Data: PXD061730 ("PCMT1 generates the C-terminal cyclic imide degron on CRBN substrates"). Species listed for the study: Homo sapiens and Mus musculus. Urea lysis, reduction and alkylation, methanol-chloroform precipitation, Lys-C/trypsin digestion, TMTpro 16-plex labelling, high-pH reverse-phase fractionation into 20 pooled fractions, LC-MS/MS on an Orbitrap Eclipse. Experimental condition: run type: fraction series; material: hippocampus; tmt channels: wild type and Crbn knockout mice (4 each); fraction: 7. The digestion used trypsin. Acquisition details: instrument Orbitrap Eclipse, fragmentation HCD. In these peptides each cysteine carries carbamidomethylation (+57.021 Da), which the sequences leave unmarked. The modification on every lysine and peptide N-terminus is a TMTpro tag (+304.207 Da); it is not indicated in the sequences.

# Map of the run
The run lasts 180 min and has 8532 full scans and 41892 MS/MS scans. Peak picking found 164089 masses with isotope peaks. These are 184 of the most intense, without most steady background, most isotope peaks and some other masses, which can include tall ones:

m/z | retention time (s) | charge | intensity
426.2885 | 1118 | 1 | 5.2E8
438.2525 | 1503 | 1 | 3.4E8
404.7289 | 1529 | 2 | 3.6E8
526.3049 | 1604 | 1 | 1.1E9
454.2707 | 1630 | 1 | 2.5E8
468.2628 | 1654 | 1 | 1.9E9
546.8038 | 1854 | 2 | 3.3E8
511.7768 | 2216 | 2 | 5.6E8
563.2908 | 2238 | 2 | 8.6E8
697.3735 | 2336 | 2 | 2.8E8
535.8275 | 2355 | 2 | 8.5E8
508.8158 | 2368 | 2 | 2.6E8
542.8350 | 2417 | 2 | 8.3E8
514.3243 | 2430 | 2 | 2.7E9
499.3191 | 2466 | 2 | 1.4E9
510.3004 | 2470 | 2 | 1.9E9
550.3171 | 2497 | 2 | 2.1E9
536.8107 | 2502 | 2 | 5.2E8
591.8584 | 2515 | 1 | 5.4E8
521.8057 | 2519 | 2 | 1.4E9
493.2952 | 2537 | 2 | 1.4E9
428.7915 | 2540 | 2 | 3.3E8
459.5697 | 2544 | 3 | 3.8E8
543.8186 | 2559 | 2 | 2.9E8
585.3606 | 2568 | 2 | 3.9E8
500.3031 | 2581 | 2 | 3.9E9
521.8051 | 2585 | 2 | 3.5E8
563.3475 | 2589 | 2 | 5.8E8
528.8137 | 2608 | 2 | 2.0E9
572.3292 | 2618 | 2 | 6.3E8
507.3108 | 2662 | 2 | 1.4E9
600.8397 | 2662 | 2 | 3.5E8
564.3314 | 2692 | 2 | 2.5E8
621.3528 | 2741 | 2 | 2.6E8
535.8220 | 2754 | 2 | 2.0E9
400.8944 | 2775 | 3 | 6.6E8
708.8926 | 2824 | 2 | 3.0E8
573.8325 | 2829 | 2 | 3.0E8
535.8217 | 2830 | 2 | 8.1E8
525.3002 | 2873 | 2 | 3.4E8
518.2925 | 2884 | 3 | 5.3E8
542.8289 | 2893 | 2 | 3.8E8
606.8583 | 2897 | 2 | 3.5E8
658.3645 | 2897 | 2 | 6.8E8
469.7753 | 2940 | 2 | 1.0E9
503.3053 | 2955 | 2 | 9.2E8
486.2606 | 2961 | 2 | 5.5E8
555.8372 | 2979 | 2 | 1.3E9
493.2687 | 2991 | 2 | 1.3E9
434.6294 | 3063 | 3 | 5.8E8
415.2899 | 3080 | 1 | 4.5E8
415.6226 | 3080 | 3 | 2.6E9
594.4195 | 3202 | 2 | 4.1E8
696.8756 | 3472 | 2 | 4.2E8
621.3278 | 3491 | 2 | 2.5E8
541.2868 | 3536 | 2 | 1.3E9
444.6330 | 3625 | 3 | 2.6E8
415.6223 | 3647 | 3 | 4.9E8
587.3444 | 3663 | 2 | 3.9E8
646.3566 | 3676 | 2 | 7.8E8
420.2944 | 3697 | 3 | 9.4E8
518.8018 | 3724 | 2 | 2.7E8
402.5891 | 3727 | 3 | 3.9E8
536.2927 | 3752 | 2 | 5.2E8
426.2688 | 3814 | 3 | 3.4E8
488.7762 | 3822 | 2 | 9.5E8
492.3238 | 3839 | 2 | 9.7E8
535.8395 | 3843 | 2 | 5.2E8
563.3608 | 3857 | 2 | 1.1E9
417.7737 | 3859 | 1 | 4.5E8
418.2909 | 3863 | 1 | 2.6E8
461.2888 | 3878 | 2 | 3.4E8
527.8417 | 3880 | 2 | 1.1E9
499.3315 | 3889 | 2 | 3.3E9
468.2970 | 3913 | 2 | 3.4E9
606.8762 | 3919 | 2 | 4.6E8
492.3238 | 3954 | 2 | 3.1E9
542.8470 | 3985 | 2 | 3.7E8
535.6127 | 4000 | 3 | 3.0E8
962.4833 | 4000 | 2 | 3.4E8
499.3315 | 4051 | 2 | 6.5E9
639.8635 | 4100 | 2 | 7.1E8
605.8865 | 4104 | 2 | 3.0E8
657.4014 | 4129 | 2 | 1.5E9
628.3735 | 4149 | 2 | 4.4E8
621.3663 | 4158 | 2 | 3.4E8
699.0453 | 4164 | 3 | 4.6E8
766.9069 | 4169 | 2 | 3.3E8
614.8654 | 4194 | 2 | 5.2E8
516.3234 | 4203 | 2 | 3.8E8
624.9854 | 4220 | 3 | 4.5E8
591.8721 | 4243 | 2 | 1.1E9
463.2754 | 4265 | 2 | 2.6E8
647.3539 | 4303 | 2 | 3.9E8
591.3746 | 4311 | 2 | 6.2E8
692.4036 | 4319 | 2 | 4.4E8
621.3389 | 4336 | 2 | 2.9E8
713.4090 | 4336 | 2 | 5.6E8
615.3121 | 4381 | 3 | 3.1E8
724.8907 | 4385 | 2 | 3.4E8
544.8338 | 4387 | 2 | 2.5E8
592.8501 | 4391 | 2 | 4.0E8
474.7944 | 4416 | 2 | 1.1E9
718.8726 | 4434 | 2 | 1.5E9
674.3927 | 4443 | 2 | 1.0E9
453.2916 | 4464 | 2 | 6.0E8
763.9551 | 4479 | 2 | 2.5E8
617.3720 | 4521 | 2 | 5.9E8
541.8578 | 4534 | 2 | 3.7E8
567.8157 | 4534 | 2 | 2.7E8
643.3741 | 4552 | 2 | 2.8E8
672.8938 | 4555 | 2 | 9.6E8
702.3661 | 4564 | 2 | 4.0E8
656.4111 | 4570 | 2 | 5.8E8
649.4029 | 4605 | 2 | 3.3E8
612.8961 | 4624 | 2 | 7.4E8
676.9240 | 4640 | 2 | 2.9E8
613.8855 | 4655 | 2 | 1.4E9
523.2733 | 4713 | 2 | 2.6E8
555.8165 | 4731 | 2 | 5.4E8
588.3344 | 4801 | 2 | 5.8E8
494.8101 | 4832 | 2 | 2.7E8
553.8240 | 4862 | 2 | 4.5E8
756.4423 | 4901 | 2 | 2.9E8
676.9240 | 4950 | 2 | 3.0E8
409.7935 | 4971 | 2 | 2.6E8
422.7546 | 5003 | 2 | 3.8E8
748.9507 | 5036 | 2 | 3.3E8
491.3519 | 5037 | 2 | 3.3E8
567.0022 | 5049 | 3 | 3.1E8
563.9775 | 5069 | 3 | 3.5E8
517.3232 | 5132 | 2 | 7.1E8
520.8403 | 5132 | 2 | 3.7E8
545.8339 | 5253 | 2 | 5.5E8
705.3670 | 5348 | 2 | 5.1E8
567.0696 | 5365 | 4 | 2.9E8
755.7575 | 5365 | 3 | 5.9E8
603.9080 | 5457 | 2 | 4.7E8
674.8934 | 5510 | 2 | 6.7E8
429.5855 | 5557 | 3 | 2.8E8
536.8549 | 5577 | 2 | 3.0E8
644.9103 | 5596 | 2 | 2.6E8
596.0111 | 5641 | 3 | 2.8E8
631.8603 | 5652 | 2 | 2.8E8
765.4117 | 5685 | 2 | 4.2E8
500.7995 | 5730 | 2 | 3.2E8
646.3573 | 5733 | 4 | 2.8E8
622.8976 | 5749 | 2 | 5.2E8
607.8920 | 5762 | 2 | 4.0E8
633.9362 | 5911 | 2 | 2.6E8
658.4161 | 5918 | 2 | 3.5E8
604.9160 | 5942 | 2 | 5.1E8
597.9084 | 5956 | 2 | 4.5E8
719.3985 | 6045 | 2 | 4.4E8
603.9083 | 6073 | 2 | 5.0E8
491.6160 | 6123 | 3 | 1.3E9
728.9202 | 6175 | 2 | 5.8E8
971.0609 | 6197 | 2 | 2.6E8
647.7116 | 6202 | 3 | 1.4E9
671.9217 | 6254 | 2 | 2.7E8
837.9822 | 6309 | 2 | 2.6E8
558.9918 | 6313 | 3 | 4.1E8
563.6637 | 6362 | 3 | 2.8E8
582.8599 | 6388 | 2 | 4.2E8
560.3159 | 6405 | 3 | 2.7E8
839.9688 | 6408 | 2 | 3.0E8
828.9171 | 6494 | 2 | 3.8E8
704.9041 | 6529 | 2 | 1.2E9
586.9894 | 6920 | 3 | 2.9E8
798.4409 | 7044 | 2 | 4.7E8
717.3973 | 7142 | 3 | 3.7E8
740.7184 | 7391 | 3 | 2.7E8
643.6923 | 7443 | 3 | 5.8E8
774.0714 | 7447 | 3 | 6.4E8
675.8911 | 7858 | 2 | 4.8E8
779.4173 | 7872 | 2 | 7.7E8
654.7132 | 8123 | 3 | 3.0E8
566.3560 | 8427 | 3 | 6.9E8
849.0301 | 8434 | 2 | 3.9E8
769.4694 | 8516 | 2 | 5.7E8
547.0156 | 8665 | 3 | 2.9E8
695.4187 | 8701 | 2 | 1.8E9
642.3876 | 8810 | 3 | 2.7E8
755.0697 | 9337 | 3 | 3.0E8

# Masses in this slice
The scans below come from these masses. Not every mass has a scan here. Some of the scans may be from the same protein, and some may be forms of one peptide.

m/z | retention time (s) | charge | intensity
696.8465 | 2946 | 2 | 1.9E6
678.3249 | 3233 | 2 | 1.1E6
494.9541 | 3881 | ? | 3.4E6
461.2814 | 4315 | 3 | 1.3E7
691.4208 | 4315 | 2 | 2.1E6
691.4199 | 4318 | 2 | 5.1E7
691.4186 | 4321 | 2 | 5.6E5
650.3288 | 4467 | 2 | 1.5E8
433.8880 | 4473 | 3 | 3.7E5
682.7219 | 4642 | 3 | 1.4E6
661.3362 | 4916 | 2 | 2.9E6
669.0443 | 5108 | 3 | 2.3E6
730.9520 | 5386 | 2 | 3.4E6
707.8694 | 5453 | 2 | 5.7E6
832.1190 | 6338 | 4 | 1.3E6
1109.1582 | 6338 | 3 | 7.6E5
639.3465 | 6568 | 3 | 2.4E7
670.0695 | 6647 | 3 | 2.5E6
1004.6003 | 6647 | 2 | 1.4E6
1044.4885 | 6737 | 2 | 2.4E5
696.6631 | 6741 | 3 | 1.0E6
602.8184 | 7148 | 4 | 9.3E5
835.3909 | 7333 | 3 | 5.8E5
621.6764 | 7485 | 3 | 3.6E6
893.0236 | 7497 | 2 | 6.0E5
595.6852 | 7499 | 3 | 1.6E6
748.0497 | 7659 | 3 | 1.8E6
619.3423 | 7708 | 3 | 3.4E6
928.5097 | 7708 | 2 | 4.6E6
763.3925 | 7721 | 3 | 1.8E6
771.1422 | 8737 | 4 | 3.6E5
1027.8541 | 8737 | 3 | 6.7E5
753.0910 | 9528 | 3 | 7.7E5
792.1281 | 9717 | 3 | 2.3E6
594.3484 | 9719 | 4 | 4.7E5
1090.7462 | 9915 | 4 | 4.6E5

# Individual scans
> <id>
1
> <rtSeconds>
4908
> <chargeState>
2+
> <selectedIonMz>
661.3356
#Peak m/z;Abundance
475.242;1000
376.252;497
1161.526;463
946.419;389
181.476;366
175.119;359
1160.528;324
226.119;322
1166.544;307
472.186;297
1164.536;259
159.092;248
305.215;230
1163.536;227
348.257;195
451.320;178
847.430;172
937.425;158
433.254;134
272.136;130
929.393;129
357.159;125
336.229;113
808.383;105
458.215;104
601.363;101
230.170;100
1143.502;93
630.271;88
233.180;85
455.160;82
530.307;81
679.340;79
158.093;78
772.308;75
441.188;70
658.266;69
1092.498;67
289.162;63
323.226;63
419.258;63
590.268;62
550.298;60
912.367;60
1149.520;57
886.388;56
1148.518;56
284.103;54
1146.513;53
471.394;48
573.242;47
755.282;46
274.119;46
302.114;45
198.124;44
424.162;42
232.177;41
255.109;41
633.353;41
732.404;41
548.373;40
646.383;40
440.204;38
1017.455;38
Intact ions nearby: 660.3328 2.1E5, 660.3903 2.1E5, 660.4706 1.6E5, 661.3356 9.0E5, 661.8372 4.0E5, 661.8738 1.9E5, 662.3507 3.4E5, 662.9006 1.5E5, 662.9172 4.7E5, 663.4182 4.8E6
Leading candidate: APQMDWNR (confident, 99%)
Assignments:
- 158.093: y1-NH3
- 159.092: Imm-W
- 175.119: y1
- 272.136: y2-NH3
- 289.162: y2
- 305.215: intact tag
- 348.257: a1
- 357.159: internal PQM
- 376.252: b1
- 458.215: y3-NH3
- 472.186: internal PQMD
- 475.242: y3
- 573.242: y4-NH3
- 590.268: y4
- 601.363: b3
- 658.266: internal PQMDW
- 732.404: b4
- 772.308: internal PQMDWN
- 847.430: b5
- 929.393: y7-NH3
- 946.419: y7

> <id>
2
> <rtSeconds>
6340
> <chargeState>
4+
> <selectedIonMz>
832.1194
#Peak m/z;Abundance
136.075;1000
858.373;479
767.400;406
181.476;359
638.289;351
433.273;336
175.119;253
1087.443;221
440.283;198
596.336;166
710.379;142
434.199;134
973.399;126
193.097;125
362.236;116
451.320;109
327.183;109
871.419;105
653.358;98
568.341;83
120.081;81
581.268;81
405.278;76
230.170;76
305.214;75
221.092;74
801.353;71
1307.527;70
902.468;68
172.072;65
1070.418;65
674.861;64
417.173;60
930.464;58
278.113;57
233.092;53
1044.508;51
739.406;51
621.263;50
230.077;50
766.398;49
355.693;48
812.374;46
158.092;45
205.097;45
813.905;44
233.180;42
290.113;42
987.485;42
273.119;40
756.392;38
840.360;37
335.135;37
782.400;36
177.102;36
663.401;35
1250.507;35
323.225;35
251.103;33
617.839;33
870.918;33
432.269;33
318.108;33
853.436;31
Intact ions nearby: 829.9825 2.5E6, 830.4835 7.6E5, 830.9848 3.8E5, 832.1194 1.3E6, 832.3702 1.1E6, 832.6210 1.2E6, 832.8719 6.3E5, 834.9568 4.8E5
Leading candidate: GAYGGGYGGYDDYGGYNDGYGFGSDRFGR picked at isotope +1 (fairly confident, 85%)
Assignments:
- 120.081: Imm-F
- 136.075: Imm-Y
- 158.092: y1-NH3
- 172.072: internal GGG
- 175.119: y1
- 177.102: internal GF-CO
- 193.097: internal YG-CO
- 205.097: internal GF
- 221.092: internal YG
- 230.077: internal ND
- 278.113: internal YN
- 305.214: intact tag
- 335.135: internal GYN
- 362.236: b1
- 405.278: a2
- 433.273: b2
- 568.341: a3
- 596.336: b3
- 653.358: b4
- 710.379: b5
- 739.406: a6
- 767.400: b6
- 902.468: a7
- 930.464: b7
- 987.485: b8
- 1044.508: b9

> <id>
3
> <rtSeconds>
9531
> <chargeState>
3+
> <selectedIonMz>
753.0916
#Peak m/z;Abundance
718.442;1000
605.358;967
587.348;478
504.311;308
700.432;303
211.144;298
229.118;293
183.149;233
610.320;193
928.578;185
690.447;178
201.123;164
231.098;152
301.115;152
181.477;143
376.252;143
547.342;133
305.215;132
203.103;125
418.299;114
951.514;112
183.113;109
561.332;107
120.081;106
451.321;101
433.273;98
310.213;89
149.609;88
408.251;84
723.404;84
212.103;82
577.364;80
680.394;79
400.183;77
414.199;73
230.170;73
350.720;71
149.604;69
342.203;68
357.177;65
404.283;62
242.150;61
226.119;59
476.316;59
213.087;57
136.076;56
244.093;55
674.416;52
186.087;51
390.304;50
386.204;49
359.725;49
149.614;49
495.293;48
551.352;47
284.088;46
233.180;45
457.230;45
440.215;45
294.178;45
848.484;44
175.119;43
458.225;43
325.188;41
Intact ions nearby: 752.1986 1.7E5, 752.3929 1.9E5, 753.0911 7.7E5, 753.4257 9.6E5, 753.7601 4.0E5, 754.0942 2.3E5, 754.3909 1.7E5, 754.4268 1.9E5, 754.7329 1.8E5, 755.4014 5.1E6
Leading candidate: AGATIPLVGQDIIDLQTEV (fairly confident, 90%)
Assignments:
- 183.149: internal IP-CO
- 186.087: internal GQ
- 203.103: internal TE-CO
- 211.144: internal IP
- 213.087: internal TE-H2O
- 229.118: y2-H2O
- 231.098: internal TE
- 242.150: internal LQ
- 244.093: internal QD
- 301.115: internal GQD
- 305.215: intact tag
- 310.213: internal PLV
- 342.203: internal DII
- 357.177: internal QDI
- 376.252: b1
- 400.183: internal VGQD
- 414.199: internal GQDI
- 433.273: b2
- 457.230: internal DIID
- 458.225: y4-H2O
- 476.316: a3
- 495.293: internal PLVGQ
- 504.311: b3
- 577.364: a4
- 587.348: b4-H2O
- 605.358: b4
- 610.320: internal PLVGQD
- 690.447: a5
- 700.432: b5-H2O
- 718.442: b5
- 928.578: b7

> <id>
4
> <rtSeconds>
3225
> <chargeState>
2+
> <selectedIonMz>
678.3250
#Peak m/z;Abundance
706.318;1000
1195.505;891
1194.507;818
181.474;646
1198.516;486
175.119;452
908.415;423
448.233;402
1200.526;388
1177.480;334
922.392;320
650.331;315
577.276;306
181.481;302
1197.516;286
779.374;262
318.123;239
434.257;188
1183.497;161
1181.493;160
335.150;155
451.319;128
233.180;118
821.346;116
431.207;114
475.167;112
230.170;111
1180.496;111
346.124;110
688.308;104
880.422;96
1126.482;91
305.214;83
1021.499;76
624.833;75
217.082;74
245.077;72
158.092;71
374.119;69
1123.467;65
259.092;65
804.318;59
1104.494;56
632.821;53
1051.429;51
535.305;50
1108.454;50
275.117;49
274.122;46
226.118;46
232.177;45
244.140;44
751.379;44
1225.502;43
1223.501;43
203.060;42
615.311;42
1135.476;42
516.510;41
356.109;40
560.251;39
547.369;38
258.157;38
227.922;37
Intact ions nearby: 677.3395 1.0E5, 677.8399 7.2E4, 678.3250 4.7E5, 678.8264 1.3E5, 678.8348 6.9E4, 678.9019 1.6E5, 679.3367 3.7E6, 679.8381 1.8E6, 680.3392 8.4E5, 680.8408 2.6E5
Leading candidate: ETDEELCR (confident, 99%)
Assignments:
- 158.092: y1-NH3
- 175.119: y1
- 217.082: internal TD
- 245.077: internal DE
- 259.092: internal EE
- 274.122: internal LC
- 305.214: intact tag
- 318.123: y2-NH3
- 335.150: y2
- 346.124: internal TDE
- 356.109: internal DEE-H2O
- 374.119: internal DEE
- 431.207: y3-NH3
- 434.257: b1
- 448.233: y3
- 475.167: internal TDEE
- 535.305: b2
- 560.251: y4-NH3
- 577.276: y4
- 650.331: b3
- 688.308: y5-H2O
- 706.318: y5
- 751.379: a4
- 779.374: b4
- 804.318: y6-NH3
- 821.346: y6
- 880.422: a5
- 908.415: b5
- 922.392: y7
- 1021.499: b6

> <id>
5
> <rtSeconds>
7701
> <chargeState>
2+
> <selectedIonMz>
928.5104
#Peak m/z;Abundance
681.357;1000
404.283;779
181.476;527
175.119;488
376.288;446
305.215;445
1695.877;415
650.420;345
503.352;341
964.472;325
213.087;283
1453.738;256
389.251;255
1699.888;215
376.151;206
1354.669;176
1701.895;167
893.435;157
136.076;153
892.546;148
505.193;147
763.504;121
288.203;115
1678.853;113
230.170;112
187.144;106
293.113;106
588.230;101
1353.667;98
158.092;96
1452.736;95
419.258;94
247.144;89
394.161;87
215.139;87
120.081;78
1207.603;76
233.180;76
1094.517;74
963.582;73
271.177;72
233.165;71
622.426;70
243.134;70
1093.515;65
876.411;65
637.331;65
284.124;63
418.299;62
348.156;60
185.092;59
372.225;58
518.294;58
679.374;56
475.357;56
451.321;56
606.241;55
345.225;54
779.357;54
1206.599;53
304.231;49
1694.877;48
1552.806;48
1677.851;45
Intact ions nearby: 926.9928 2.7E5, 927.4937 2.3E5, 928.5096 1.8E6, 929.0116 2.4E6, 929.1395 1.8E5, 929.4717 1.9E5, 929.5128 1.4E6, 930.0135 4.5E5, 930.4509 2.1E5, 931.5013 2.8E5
Leading candidate: VVFIEAPDYETLR (confident, 99%)
Assignments:
- 120.081: Imm-F
- 136.076: Imm-Y
- 158.092: y1-NH3
- 175.119: y1
- 185.092: internal PD-CO
- 187.144: internal TL-CO
- 213.087: internal PD
- 215.139: internal TL
- 243.134: internal IE
- 247.144: internal VF
- 271.177: y2-NH3
- 284.124: internal APD
- 288.203: y2
- 293.113: internal YE
- 305.215: intact tag
- 372.225: y3-NH3
- 376.151: internal PDY
- 376.288: a1
- 389.251: y3
- 394.161: internal YET
- 404.283: b1
- 475.357: a2
- 503.352: b2
- 505.193: internal PDYE
- 518.294: y4
- 606.241: internal PDYET
- 622.426: a3
- 650.420: b3
- 681.357: y5
- 763.504: b4
- 779.357: y6-NH3
- 876.411: y7-NH3
- 892.546: b5
- 893.435: y7
- 963.582: b6
- 964.472: y8
- 1093.515: y9
- 1094.517: y9 isotope
- 1206.599: y10
- 1207.603: y10 isotope
- 1353.667: y11
- 1452.736: y12

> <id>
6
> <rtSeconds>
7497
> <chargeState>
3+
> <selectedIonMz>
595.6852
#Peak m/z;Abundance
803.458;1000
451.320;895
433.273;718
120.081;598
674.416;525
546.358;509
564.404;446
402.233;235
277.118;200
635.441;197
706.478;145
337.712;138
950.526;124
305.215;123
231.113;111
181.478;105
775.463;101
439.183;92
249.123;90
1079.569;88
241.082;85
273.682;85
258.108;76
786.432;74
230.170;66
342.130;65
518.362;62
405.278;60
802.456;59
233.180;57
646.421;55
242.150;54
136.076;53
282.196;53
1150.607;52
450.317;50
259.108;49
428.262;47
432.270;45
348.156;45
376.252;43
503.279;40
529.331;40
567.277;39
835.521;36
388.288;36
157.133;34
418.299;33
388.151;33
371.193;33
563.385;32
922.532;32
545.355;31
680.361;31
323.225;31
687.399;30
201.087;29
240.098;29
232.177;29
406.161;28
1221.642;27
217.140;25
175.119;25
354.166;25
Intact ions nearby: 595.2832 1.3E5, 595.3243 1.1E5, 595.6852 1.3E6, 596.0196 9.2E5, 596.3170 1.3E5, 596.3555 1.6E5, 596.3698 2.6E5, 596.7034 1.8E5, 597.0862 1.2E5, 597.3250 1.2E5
Leading candidate: QLQEFEAAIK (confident, 99%)
Assignments:
- 120.081: Imm-F
- 201.087: internal EA
- 240.098: internal QE-H2O
- 242.150: internal LQ
- 249.123: internal EF-CO
- 258.108: internal QE
- 259.108: internal EF-H2O
- 277.118: internal EF
- 305.215: intact tag
- 348.156: internal FEA
- 371.193: internal LQE
- 388.151: internal EFE-H2O
- 405.278: a1
- 406.161: internal EFE
- 433.273: b1
- 451.320: y1
- 518.362: a2
- 529.331: b2-NH3
- 546.358: b2
- 564.404: y2
- 635.441: y3
- 646.421: a3
- 674.416: b3
- 706.478: y4
- 775.463: a4
- 786.432: b4-NH3
- 803.458: b4
- 835.521: y5
- 922.532: a5
- 950.526: b5
- 1079.569: b6
- 1150.607: b7
- 1221.642: b8

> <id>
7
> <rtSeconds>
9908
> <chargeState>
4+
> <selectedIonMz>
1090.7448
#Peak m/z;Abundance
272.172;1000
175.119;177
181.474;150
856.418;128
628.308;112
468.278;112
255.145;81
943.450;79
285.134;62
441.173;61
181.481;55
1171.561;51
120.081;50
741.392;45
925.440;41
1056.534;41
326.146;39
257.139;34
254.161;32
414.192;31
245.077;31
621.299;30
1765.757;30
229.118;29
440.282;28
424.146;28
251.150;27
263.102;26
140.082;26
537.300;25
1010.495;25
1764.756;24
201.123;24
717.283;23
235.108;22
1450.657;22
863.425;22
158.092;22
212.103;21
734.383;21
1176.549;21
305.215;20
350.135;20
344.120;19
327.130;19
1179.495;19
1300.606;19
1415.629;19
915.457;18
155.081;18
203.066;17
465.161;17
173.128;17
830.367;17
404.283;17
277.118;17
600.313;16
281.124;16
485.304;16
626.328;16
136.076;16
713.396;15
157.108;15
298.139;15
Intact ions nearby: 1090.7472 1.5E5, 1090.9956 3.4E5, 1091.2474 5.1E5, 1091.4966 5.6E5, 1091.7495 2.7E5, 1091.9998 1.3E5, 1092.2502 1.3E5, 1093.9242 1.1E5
Leading candidate: YCLDSLDEDSFDIIHFFGNETSPGGNDFEIYADPR (confident, 99%)
Assignments:
- 120.081: Imm-F
- 136.076: Imm-Y
- 155.081: internal PG
- 157.108: y1-H2O
- 158.092: y1-NH3
- 173.128: internal SL-CO
- 175.119: y1
- 201.123: internal SL
- 203.066: internal DS
- 212.103: internal PGG
- 229.118: internal LD
- 235.108: internal SF
- 245.077: internal DE
- 251.150: internal IH
- 254.161: y2-H2O
- 255.145: y2-NH3
- 257.139: internal HF-CO
- 263.102: internal FD
- 272.172: y2
- 277.118: internal FE
- 285.134: internal HF
- 305.215: intact tag
- 326.146: internal PGGN
- 344.120: internal GGND
- 350.135: internal DSF
- 440.282: a1
- 441.173: internal PGGND
- 465.161: internal DSFD
- 468.278: b1
- 600.313: a2
- 621.299: y5
- 628.308: b2
- 713.396: a3
- 734.383: y6
- 741.392: b3
- 856.418: b4
- 863.425: y7
- 915.457: a5
- 925.440: b5-H2O
- 943.450: b5
- 1010.495: y8
- 1056.534: b6
- 1171.561: b7
- 1300.606: b8
- 1415.629: b9
- 1450.657: y13
- 1764.756: b12
- 1765.757: b12 isotope

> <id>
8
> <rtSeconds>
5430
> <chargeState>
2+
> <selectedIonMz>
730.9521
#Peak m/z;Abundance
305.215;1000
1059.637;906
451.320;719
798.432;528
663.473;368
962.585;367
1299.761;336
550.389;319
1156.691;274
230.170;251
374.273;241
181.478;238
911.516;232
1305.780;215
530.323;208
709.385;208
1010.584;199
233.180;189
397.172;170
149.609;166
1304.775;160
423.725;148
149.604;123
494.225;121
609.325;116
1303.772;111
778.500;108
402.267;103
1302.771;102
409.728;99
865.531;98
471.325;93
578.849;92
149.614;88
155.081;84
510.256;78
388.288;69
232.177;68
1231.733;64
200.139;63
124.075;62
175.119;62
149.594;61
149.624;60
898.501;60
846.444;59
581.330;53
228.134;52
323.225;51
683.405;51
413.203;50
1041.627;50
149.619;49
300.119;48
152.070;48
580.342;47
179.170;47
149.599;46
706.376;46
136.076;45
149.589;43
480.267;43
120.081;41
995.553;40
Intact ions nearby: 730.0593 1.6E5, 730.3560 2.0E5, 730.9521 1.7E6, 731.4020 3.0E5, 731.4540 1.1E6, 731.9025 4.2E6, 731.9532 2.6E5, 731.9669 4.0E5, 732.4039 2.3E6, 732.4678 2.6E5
Leading candidate: PPPSDIVK (confident, 99%)
Assignments:
- 300.119: internal PSD
- 305.215: intact tag
- 374.273: a1
- 397.172: internal PPSD
- 402.267: b1
- 413.203: internal PSDI
- 451.320: y1
- 471.325: a2
- 510.256: internal PPSDI
- 530.323: y7^2+
- 550.389: y2
- 609.325: internal PPSDIV
- 663.473: y3
- 683.405: b4
- 778.500: y4
- 798.432: b5
- 865.531: y5
- 911.516: b6
- 962.585: y6
- 1010.584: b7
- 1041.627: y7-H2O
- 1059.637: y7

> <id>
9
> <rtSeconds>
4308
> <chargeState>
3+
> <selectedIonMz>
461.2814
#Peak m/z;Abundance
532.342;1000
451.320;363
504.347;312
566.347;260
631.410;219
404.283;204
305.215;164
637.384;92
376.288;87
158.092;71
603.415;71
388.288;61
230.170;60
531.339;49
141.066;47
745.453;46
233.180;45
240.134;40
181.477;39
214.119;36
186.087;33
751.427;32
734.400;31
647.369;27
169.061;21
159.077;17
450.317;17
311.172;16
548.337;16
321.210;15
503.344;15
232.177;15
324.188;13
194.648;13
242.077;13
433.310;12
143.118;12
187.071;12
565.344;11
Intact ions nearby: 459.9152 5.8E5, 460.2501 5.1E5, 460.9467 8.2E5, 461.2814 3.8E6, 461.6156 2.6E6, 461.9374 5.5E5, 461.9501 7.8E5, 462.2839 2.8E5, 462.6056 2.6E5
Leading candidate: VGAVNADK (confident, 99%)
Assignments:
- 158.092: internal NA-CO
- 159.077: internal AD-CO
- 186.087: internal NA
- 187.071: internal AD
- 214.119: internal VN
- 305.215: intact tag
- 376.288: a1
- 404.283: b1
- 433.310: a2
- 451.320: y1
- 504.347: a3
- 532.342: b3
- 548.337: y2-H2O
- 566.347: y2
- 603.415: a4
- 631.410: b4
- 637.384: y3
- 734.400: y4-NH3
- 745.453: b5
- 751.427: y4

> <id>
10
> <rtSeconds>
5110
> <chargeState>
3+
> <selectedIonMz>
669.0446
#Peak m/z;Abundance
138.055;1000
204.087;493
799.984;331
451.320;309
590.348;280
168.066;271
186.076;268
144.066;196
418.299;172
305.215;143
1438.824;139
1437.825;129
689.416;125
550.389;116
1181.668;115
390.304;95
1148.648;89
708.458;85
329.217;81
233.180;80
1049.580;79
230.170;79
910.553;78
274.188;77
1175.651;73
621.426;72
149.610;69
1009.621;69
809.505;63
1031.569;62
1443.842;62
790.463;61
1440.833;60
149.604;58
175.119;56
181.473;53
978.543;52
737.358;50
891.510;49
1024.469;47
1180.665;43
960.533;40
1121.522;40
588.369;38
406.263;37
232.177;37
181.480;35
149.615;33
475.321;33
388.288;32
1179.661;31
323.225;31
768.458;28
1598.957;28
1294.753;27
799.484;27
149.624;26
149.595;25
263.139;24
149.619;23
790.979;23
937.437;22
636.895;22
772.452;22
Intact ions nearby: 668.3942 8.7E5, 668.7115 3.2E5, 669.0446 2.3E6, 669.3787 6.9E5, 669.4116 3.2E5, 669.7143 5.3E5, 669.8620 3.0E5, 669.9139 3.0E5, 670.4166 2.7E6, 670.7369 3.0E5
Leading candidate: IGDVTTSAVK with O-linked sugar of composition HexNAc2 (+406.159 Da); the site is not settled (fairly confident, 90%)
Assignments:
- 138.055: HexNAc fragment
- 144.066: HexNAc fragment
- 168.066: HexNAc-2H2O
- 186.076: HexNAc-H2O
- 204.087: HexNAc
- 305.215: intact tag
- 390.304: a1
- 418.299: b1
- 451.320: y1
- 475.321: b2
- 550.389: y2
- 590.348: b3
- 621.426: y3
- 689.416: b4
- 708.458: y4
- 772.452: b5-H2O
- 790.463: b5
- 799.984: Y0^2+
- 809.505: y5
- 891.510: b6
- 910.553: y6
- 960.533: b7-H2O
- 978.543: b7
- 1009.621: y7
- 1031.569: b8-H2O
- 1049.580: b8
- 1148.648: b9
- 1181.668: y9
- 1598.957: Y0

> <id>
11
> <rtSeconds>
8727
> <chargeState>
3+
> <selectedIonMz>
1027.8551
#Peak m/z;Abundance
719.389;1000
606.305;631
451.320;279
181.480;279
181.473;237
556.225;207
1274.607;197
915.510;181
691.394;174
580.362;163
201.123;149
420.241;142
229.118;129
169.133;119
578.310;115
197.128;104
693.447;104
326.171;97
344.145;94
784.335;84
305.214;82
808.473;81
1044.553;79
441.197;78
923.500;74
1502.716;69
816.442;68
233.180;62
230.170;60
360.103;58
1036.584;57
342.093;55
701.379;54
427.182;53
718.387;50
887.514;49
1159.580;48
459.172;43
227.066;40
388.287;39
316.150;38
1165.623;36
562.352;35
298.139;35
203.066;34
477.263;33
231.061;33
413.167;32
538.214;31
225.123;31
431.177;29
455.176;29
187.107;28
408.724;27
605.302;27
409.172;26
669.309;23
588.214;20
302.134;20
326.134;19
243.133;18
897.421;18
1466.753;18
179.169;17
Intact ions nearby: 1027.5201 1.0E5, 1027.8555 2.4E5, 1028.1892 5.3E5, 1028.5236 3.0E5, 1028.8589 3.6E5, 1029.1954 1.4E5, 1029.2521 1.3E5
Leading candidate: DGELPVEDDIDLSDVELDDLEK (confident, 99%)
Assignments:
- 169.133: internal PV-CO
- 197.128: internal PV
- 201.123: internal LS
- 203.066: internal SD
- 225.123: internal EL-H2O
- 229.118: internal VE
- 231.061: internal DD
- 243.133: internal EL
- 298.139: internal DLS-H2O
- 302.134: internal SDV
- 305.214: intact tag
- 316.150: internal DLS
- 326.134: internal VED-H2O
- 326.171: internal PVE
- 342.093: internal EDD-H2O
- 344.145: internal VED
- 360.103: internal EDD
- 420.241: b1
- 431.177: internal DLSD
- 441.197: internal PVED
- 451.320: y1
- 459.172: internal VEDD
- 477.263: b2
- 556.225: internal PVEDD
- 562.352: y2-H2O
- 578.310: a3
- 580.362: y2
- 606.305: b3
- 669.309: internal PVEDDI
- 691.394: a4
- 693.447: y3
- 701.379: b4-H2O
- 719.389: b4
- 808.473: y4
- 816.442: b5
- 887.514: a6
- 915.510: b6
- 923.500: y5
- 1036.584: y6
- 1044.553: b7
- 1159.580: b8
- 1165.623: y7
- 1274.607: b9
- 1466.753: y10
- 1502.716: b11

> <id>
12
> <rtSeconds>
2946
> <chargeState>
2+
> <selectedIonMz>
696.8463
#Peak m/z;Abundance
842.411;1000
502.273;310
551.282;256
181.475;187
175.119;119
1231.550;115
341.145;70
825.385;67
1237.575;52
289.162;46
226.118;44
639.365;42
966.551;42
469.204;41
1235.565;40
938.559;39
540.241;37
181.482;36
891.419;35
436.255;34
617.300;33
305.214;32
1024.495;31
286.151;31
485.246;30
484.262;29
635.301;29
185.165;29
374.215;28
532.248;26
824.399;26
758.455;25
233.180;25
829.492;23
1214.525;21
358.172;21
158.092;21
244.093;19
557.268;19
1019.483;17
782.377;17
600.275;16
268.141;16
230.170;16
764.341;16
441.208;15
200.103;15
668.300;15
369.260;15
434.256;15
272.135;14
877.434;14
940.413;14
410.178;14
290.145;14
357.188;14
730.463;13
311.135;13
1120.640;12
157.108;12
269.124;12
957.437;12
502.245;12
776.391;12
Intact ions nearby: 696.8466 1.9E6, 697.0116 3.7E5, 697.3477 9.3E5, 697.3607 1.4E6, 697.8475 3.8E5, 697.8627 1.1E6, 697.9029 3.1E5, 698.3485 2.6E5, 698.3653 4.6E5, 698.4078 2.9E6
Leading candidate: MDPQDQAQR (confident, 99%)
Assignments:
- 157.108: y1-H2O
- 158.092: y1-NH3
- 175.119: y1
- 200.103: internal QA
- 226.118: internal PQ
- 244.093: internal QD
- 286.151: y2-NH3
- 305.214: intact tag
- 341.145: internal DPQ
- 357.188: y3-NH3
- 374.215: y3
- 436.255: b1
- 469.204: internal PQDQ
- 484.262: y4-H2O
- 485.246: y4-NH3
- 502.273: y4
- 540.241: internal PQDQA
- 551.282: b2
- 600.275: y5-NH3
- 617.300: y5
- 668.300: internal PQDQAQ
- 776.391: b4
- 824.399: y7-H2O
- 825.385: y7-NH3
- 842.411: y7
- 891.419: b5
- 940.413: y8-NH3
- 957.437: y8
- 1019.483: b6

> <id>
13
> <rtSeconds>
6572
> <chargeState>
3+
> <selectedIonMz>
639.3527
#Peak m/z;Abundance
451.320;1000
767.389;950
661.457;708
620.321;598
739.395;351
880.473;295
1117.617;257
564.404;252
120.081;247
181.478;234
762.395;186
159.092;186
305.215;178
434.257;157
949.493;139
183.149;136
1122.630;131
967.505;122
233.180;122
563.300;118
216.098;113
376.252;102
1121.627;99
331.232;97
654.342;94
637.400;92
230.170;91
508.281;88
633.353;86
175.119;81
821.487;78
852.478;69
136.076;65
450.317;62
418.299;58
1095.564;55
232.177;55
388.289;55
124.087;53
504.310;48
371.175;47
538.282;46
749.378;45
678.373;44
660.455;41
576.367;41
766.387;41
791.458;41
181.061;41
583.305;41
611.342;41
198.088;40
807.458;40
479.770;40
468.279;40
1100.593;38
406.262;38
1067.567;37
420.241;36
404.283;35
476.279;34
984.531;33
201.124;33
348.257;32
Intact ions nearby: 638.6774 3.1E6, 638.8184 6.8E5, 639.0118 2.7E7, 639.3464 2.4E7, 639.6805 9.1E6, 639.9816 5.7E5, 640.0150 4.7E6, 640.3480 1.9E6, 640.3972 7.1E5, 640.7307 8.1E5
Leading candidate: EEGFLSQCPIK (confident, 99%)
Assignments:
- 120.081: Imm-F
- 198.088: internal SQ-H2O
- 201.124: internal LS
- 216.098: internal SQ
- 305.215: intact tag
- 331.232: y3^2+
- 371.175: internal CPI
- 406.262: a1
- 434.257: b1
- 451.320: y1
- 563.300: b2
- 564.404: y2
- 620.321: b3
- 633.353: prec-H2O^3+
- 661.457: y3
- 739.395: a4
- 749.378: b4-H2O
- 767.389: b4
- 821.487: y4
- 852.478: a5
- 880.473: b5
- 949.493: b6-H2O
- 967.505: b6
- 1067.567: a7
- 1095.564: b7

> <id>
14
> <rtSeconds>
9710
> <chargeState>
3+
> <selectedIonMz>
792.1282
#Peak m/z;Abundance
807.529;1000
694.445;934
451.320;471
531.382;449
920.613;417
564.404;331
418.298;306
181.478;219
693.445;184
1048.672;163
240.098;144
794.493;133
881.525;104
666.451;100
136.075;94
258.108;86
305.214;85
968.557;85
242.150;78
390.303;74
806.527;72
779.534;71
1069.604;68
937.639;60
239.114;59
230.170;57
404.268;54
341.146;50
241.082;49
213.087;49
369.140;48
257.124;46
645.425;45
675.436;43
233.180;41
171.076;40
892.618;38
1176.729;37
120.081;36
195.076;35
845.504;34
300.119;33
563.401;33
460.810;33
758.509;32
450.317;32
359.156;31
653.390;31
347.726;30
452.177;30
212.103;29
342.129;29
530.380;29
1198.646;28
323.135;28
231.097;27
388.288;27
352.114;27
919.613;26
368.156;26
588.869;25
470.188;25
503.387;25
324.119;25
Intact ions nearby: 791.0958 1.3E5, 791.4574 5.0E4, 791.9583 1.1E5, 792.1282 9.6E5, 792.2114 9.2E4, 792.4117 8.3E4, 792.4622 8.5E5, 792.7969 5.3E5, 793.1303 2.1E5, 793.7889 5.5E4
Leading candidate: LLYLLQQETSSTELK (confident, 99%)
Assignments:
- 136.075: Imm-Y
- 213.087: internal ET-H2O
- 231.097: internal ET
- 240.098: internal QE-H2O
- 242.150: internal LQ
- 257.124: internal QQ
- 258.108: internal QE
- 305.214: intact tag
- 341.146: internal QET-H2O
- 359.156: internal QET
- 390.303: a1
- 418.298: b1
- 451.320: y1
- 503.387: a2
- 531.382: b2
- 564.404: y2
- 666.451: a3
- 675.436: y3-H2O
- 693.445: y3
- 694.445: b3
- 779.534: a4
- 794.493: y4
- 807.529: b4
- 881.525: y5
- 892.618: a5
- 920.613: b5
- 968.557: y6
- 1048.672: b6
- 1069.604: y7
- 1176.729: b7
- 1198.646: y8

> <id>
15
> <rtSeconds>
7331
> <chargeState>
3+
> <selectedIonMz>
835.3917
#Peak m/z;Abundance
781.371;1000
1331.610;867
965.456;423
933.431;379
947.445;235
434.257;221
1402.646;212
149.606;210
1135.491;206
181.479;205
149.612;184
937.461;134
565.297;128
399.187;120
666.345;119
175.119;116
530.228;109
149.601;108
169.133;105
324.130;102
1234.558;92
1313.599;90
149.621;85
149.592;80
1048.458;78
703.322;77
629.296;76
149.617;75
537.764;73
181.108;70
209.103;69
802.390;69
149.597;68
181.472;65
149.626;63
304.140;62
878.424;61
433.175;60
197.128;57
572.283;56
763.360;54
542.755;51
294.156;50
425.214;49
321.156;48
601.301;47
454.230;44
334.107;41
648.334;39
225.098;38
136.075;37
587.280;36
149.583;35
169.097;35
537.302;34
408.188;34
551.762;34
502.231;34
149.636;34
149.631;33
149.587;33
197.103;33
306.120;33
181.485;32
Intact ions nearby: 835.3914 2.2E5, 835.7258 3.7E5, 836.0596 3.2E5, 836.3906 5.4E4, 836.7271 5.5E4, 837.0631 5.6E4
Leading candidate: EMTDPSHAPVSDMVMFSYR (confident, 99%)
Assignments:
- 136.075: Imm-Y
- 169.097: internal AP
- 169.133: internal PV-CO
- 175.119: y1
- 181.108: internal HA-CO
- 197.103: internal SH-CO
- 197.128: internal PV
- 209.103: internal HA
- 225.098: internal SH
- 321.156: y2-NH3
- 334.107: internal SDM
- 399.187: internal PVSD
- 408.188: y3-NH3
- 425.214: y3
- 433.175: internal VSDM
- 434.257: b1
- 530.228: internal PVSDM
- 537.302: a2
- 542.755: b7-H2O^2+
- 551.762: b7^2+
- 565.297: b2
- 572.283: y4
- 587.280: b8^2+
- 629.296: internal PVSDMV
- 648.334: b3-H2O
- 666.345: b3
- 703.322: y5
- 763.360: b4-H2O
- 781.371: b4
- 802.390: y6
- 878.424: b5
- 933.431: y7
- 937.461: a6
- 947.445: b6-H2O
- 965.456: b6
- 1048.458: y8
- 1135.491: y9
- 1234.558: y10
- 1313.599: y11-H2O
- 1331.610: y11
- 1402.646: y12

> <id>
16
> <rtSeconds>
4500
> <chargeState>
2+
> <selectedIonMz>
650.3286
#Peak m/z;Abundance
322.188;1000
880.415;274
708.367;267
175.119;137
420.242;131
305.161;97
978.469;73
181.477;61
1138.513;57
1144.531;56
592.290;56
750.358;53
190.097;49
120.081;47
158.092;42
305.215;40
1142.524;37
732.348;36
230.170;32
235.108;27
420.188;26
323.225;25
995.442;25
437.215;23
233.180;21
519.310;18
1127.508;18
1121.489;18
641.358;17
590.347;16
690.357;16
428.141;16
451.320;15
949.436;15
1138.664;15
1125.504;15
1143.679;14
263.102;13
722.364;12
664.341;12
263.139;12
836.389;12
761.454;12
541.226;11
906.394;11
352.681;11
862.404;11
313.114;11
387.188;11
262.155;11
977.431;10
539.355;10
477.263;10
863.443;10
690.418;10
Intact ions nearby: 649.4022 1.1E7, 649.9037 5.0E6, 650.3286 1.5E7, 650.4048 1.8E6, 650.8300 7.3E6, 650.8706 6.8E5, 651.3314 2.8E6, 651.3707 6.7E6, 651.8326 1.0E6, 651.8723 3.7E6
Leading candidate: N[+0.9840]GDGTIDFR (confident, 99%)
Assignments:
- 120.081: Imm-F
- 158.092: y1-NH3
- 175.119: y1
- 235.108: internal DF-CO
- 263.102: internal DF
- 305.161: y2-NH3
- 305.215: intact tag
- 322.188: y2
- 387.188: internal DGTI
- 420.188: y3-NH3
- 420.242: b1
- 437.215: y3
- 477.263: b2
- 592.290: b3
- 690.357: y6-H2O
- 708.367: y6
- 722.364: a5
- 732.348: b5-H2O
- 750.358: b5
- 862.404: y8-H2O
- 863.443: b6
- 880.415: y8
- 978.469: b7

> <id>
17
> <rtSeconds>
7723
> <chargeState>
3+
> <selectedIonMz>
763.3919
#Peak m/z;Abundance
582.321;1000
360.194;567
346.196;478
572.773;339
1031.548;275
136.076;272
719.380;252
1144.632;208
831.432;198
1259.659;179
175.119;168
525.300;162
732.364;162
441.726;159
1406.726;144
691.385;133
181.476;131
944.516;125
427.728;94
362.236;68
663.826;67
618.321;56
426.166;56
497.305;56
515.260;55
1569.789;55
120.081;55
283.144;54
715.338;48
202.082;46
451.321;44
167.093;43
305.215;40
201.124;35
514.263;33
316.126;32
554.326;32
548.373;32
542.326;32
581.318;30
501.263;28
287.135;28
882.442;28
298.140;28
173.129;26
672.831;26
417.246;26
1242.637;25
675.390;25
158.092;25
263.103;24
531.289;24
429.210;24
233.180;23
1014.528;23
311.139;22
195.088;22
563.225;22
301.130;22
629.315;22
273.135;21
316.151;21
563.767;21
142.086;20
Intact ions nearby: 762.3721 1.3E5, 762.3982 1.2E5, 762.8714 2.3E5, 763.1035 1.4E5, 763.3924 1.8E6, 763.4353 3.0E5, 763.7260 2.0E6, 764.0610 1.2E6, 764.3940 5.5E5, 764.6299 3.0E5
Leading candidate: GYGHYFDLSLVNSNLER (confident, 99%)
Assignments:
- 120.081: Imm-F
- 136.076: Imm-Y
- 158.092: y1-NH3
- 167.093: internal GH-CO
- 173.129: internal LS-CO
- 175.119: y1
- 195.088: internal GH
- 201.124: internal LS
- 202.082: internal NS
- 263.103: internal FD
- 273.135: internal HY-CO
- 283.144: internal YF-CO
- 287.135: y2-NH3
- 298.140: internal DLS-H2O
- 301.130: internal HY
- 305.215: intact tag
- 311.139: internal YF
- 316.126: internal NSN
- 316.151: internal DLS
- 360.194: b4^2+
- 362.236: b1
- 417.246: y3
- 426.166: internal YFD
- 429.210: internal NSNL
- 441.726: b5^2+
- 497.305: a2
- 514.263: y4-NH3
- 515.260: b6^2+
- 525.300: b2
- 531.289: y4
- 554.326: a3
- 563.225: internal HYFD
- 563.767: b7-H2O^2+
- 572.773: b7^2+
- 582.321: b3
- 618.321: y5
- 629.315: b8^2+
- 663.826: b9-H2O^2+
- 672.831: b9^2+
- 691.385: a4
- 715.338: y6-NH3
- 719.380: b4
- 732.364: y6
- 831.432: y7
- 882.442: b5
- 944.516: y8
- 1014.528: y9-NH3
- 1031.548: y9
- 1144.632: y10
- 1242.637: y11-NH3
- 1259.659: y11
- 1406.726: y12
- 1569.789: y13

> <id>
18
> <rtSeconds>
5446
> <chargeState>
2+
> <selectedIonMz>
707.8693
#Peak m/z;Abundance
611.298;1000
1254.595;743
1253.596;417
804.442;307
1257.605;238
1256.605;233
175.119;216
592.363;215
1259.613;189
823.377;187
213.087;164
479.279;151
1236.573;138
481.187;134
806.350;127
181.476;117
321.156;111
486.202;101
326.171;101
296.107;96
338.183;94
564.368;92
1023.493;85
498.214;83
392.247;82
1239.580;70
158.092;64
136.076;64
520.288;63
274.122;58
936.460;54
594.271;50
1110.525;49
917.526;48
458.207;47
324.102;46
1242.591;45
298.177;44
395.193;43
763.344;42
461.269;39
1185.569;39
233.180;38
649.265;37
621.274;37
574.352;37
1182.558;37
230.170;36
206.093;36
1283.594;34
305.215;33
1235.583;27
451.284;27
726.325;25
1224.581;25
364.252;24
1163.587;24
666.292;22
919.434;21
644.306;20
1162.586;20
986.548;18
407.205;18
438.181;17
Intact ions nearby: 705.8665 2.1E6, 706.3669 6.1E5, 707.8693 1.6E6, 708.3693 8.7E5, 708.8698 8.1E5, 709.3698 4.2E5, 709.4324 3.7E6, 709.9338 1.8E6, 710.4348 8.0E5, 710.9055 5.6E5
Leading candidate: not identified

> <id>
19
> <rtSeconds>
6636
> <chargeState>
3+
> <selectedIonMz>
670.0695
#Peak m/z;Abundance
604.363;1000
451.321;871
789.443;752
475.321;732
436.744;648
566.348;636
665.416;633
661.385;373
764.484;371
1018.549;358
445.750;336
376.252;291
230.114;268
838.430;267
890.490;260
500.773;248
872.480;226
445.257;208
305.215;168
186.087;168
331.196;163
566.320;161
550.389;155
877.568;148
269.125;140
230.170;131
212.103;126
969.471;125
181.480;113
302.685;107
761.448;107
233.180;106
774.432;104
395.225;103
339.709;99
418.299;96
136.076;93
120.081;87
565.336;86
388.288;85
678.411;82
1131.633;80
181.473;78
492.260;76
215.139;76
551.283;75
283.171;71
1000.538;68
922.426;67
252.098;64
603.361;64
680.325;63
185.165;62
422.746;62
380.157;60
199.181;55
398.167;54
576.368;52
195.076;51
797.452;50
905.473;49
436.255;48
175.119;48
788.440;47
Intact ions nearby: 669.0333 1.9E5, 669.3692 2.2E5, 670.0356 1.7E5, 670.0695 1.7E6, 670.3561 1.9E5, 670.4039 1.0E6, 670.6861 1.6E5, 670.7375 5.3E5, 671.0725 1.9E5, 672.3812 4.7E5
Leading candidate: AVEGQTQLLVVDK (confident, 99%)
Assignments:
- 186.087: internal GQ
- 212.103: internal QT-H2O
- 230.114: internal QT
- 305.215: intact tag
- 376.252: b1
- 451.321: y1
- 475.321: b2
- 566.348: y2
- 576.368: a3
- 604.363: b3
- 661.385: b4
- 665.416: y3
- 761.448: a5
- 764.484: y4
- 789.443: b5
- 872.480: b6-H2O
- 877.568: y5
- 890.490: b6
- 1000.538: b7-H2O
- 1018.549: b7
- 1131.633: b8

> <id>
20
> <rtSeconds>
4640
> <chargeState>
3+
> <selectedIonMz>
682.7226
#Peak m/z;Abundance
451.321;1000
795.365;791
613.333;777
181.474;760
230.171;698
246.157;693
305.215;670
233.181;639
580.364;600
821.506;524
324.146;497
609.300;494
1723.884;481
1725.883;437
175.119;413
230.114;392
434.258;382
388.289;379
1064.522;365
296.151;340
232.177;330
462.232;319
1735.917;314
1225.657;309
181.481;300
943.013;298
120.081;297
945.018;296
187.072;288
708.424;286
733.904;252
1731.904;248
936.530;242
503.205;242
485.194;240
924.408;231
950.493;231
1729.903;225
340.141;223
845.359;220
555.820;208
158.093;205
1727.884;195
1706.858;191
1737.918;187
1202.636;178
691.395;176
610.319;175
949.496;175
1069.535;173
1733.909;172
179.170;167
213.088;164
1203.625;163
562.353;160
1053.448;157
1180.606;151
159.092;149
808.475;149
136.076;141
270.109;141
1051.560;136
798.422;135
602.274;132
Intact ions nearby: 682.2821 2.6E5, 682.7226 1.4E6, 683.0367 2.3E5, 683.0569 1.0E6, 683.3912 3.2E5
Leading candidate: EKEDDLQEK (confident, 99%)
Assignments:
- 305.215: intact tag
- 434.258: b1
- 451.321: y1
- 555.820: b4^2+
- 562.353: y2-H2O
- 580.364: y2
- 613.333: b5^2+
- 691.395: y3-NH3
- 708.424: y3
- 733.904: b7^2+
- 798.422: b8^2+
- 821.506: y4
- 936.530: y5
- 1051.560: y6
- 1180.606: y7
- 1225.657: b5

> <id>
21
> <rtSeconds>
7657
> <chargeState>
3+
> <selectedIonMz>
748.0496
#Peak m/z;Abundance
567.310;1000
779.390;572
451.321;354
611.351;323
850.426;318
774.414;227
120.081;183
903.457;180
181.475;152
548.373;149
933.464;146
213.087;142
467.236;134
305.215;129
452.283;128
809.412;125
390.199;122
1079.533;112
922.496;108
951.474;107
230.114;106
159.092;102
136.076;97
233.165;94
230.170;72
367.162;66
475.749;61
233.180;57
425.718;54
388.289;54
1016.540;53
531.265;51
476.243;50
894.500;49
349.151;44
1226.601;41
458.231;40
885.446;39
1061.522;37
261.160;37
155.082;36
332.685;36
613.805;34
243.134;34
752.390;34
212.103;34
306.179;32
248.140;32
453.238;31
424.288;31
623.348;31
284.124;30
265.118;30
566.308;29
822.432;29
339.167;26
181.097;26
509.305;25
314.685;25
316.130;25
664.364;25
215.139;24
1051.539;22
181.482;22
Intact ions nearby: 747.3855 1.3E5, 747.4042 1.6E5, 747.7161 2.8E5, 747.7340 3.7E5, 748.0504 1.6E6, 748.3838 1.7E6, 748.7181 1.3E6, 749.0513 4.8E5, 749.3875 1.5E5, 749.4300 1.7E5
Leading candidate: FDPDATQFIEYCK (confident, 99%)
Assignments:
- 120.081: Imm-F
- 136.076: Imm-Y
- 212.103: internal TQ-H2O
- 213.087: internal DP
- 215.139: internal IE-CO
- 230.114: internal TQ
- 233.165: internal FI-CO
- 243.134: internal IE
- 261.160: internal FI
- 284.124: internal PDA
- 305.215: intact tag
- 306.179: y2^2+
- 390.199: internal FIE
- 424.288: a1
- 451.321: y1
- 452.283: b1
- 567.310: b2
- 611.351: y2
- 664.364: b3
- 774.414: y3
- 779.390: b4
- 822.432: a5
- 850.426: b5
- 885.446: y4-H2O
- 903.457: y4
- 933.464: b6-H2O
- 951.474: b6
- 1016.540: y5
- 1051.539: a7
- 1061.522: b7-H2O
- 1079.533: b7
- 1226.601: b8

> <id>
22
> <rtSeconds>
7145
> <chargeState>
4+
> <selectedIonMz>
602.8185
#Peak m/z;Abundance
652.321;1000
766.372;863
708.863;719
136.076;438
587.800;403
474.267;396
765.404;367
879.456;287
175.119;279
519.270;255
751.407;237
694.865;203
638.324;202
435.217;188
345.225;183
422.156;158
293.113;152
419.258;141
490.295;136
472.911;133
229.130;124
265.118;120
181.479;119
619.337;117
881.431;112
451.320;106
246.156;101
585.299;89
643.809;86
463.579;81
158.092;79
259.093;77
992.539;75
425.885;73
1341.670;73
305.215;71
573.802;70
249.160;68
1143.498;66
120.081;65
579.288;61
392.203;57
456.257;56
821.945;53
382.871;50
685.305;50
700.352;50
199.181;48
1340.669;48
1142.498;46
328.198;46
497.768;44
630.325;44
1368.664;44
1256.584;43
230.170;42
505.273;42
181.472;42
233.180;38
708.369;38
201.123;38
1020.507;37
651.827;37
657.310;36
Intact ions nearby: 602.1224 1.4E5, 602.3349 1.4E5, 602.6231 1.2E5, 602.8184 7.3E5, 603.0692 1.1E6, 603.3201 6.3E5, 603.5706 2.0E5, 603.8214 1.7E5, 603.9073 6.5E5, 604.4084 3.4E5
Leading candidate: NAEFDRHELLIYEEVAR (confident, 99%)
Assignments:
- 120.081: Imm-F
- 136.076: Imm-Y
- 158.092: y1-NH3
- 175.119: y1
- 229.130: y2-NH3
- 246.156: y2
- 259.093: internal EE
- 265.118: internal YE-CO
- 293.113: internal YE
- 305.215: intact tag
- 328.198: y3-NH3
- 345.225: y3
- 392.203: b7^3+
- 419.258: b1
- 422.156: internal YEE
- 435.217: b8^3+
- 456.257: y4-H2O
- 472.911: b9^3+
- 474.267: y4
- 490.295: b2
- 519.270: b6^2+
- 579.288: b7-NH3^2+
- 585.299: y5-H2O
- 587.800: b7^2+
- 619.337: b3
- 643.809: b8-NH3^2+
- 652.321: b8^2+
- 700.352: b9-NH3^2+
- 708.863: b9^2+
- 765.404: b10^2+
- 766.372: y6
- 821.945: b11^2+
- 879.456: y7
- 881.431: b5
- 992.539: y8
- 1020.507: b6-NH3

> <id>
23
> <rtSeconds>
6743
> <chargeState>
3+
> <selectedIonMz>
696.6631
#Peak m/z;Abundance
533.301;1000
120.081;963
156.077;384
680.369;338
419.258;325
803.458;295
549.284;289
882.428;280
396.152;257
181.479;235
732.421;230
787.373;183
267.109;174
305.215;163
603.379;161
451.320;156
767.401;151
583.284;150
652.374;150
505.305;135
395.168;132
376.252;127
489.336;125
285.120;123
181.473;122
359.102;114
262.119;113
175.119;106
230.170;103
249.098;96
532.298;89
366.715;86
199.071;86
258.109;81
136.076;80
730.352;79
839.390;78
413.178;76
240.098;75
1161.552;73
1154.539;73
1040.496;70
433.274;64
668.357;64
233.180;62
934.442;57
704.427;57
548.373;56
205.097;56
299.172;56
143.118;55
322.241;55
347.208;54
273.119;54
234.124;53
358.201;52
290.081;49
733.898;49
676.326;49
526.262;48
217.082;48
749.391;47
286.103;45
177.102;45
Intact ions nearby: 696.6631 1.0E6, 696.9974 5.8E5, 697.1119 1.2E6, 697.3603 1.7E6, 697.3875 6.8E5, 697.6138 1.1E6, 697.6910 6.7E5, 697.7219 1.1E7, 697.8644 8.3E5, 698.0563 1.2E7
Leading candidate: NNFSDTGNFGFGIQEH (confident, 99%)
Assignments:
- 120.081: Imm-F
- 156.077: y1
- 177.102: internal FG-CO
- 199.071: internal DT-H2O
- 205.097: internal FG
- 217.082: internal DT
- 234.124: internal NF-CO
- 240.098: internal QE-H2O
- 258.109: internal QE
- 262.119: internal NF
- 267.109: y2-H2O
- 273.119: internal TGN
- 285.120: y2
- 299.172: internal GIQ
- 305.215: intact tag
- 395.168: y3-H2O
- 396.152: y3-NH3
- 413.178: y3
- 419.258: b1
- 505.305: a2
- 526.262: y4
- 533.301: b2
- 583.284: y5
- 652.374: a3
- 680.369: b3
- 730.352: y6
- 749.391: b4-H2O
- 767.401: b4
- 787.373: y7
- 882.428: b5
- 934.442: y8
- 1040.496: b7
- 1154.539: b8

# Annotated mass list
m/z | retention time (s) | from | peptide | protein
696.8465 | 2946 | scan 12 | MDPQDQAQR | Elmo1
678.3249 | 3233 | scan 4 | ETDEELCR | Nherf2
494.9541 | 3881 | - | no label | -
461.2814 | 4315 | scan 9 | VGAVNADK | Pdia6
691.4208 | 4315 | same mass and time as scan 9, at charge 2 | VGAVNADK | Pdia6
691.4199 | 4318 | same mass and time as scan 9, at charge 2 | VGAVNADK | Pdia6
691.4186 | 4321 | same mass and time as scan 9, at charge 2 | VGAVNADK | Pdia6
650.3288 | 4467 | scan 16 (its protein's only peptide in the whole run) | N[+0.9840]GDGTIDFR | HPCAL1 (or a close relative) (rests on one peptide)
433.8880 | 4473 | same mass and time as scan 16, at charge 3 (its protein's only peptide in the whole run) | N[+0.9840]GDGTIDFR | HPCAL1 (or a close relative) (rests on one peptide)
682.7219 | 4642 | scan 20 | EKEDDLQEK | Akap9
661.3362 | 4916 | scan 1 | APQMDWNR | Nherf2
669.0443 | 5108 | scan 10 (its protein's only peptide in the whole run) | IGDVTTSAVK and O-linked sugar of composition HexNAc2 (+406.159 Da), position not fixed by the fragments | Ythdf1 (rests on one peptide)
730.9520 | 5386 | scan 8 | PPPSDIVK | Elmo1 (or a close relative)
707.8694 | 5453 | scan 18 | no label | -
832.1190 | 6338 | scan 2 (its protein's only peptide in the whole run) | GAYGGGYGGYDDYGGYNDGYGFGSDRFGR picked at isotope +1 | Hnrnph2 (rests on one peptide)
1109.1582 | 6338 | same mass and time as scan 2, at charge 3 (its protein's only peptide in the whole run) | GAYGGGYGGYDDYGGYNDGYGFGSDRFGR picked at isotope +1 | Hnrnph2 (rests on one peptide)
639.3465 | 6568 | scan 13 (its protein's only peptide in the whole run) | EEGFLSQCPIK | Enpp1 (rests on one peptide)
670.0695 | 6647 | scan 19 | AVEGQTQLLVVDK | Nherf2
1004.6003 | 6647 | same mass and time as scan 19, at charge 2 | AVEGQTQLLVVDK | Nherf2
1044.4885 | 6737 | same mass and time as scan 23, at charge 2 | NNFSDTGNFGFGIQEH | Rpl11
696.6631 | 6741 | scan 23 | NNFSDTGNFGFGIQEH | Rpl11
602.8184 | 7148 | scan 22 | NAEFDRHELLIYEEVAR | Mpp2
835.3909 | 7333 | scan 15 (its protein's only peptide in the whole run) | EMTDPSHAPVSDMVMFSYR | Pnkp (rests on one peptide)
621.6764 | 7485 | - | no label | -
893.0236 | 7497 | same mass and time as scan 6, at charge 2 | QLQEFEAAIK | Akap9
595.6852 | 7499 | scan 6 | QLQEFEAAIK | Akap9
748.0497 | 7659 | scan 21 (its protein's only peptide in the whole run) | FDPDATQFIEYCK | Scn8a (rests on one peptide)
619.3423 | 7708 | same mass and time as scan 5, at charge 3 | VVFIEAPDYETLR | Mpp2
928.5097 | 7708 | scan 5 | VVFIEAPDYETLR | Mpp2
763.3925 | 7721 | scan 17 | GYGHYFDLSLVNSNLER | Mpp2
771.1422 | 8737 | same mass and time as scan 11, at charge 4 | DGELPVEDDIDLSDVELDDLEK | Pdia6
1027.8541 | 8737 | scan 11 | DGELPVEDDIDLSDVELDDLEK | Pdia6
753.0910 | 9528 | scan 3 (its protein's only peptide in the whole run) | AGATIPLVGQDIIDLQTEV | Adgrb1 (rests on one peptide)
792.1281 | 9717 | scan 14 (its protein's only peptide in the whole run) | LLYLLQQETSSTELK | Armc8 (rests on one peptide)
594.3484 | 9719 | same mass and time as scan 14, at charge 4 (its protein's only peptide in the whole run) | LLYLLQQETSSTELK | Armc8 (rests on one peptide)
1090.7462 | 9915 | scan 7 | YCLDSLDEDSFDIIHFFGNETSPGGNDFEIYADPR | Pmm1

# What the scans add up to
- Scans 1, 4 and 19: 3 peptides of Na(+)/H(+) exchange regulatory cofactor NHE-RF2 (Nherf2, Q9JHL1). These scans cover residues 78-98 and 322-329 of its 337 residues.
- Scans 5, 17 and 22: 3 peptides of MAGUK p55 subfamily member 2 (Mpp2, Q9WV34). These scans cover residues 328-344, 465-477 and 511-527 of its 552 residues.
- Scans 6 and 20: 2 peptides of A-kinase anchor protein 9 (Akap9, Q70FJ1). These scans cover residues 178-187 and 740-748 of its 3797 residues.
- Scans 8 and 12: 2 peptides of Engulfment and cell motility protein 1 (Elmo1, Q8BPU7). These scans cover residues 2-9 and 313-321 of its 727 residues. 1 of the peptides could also come from a close relative.
- Scans 9 and 11: 2 peptides of Protein disulfide-isomerase A6 (Pdia6, Q922R8). These scans cover residues 78-85 and 416-437 of its 440 residues.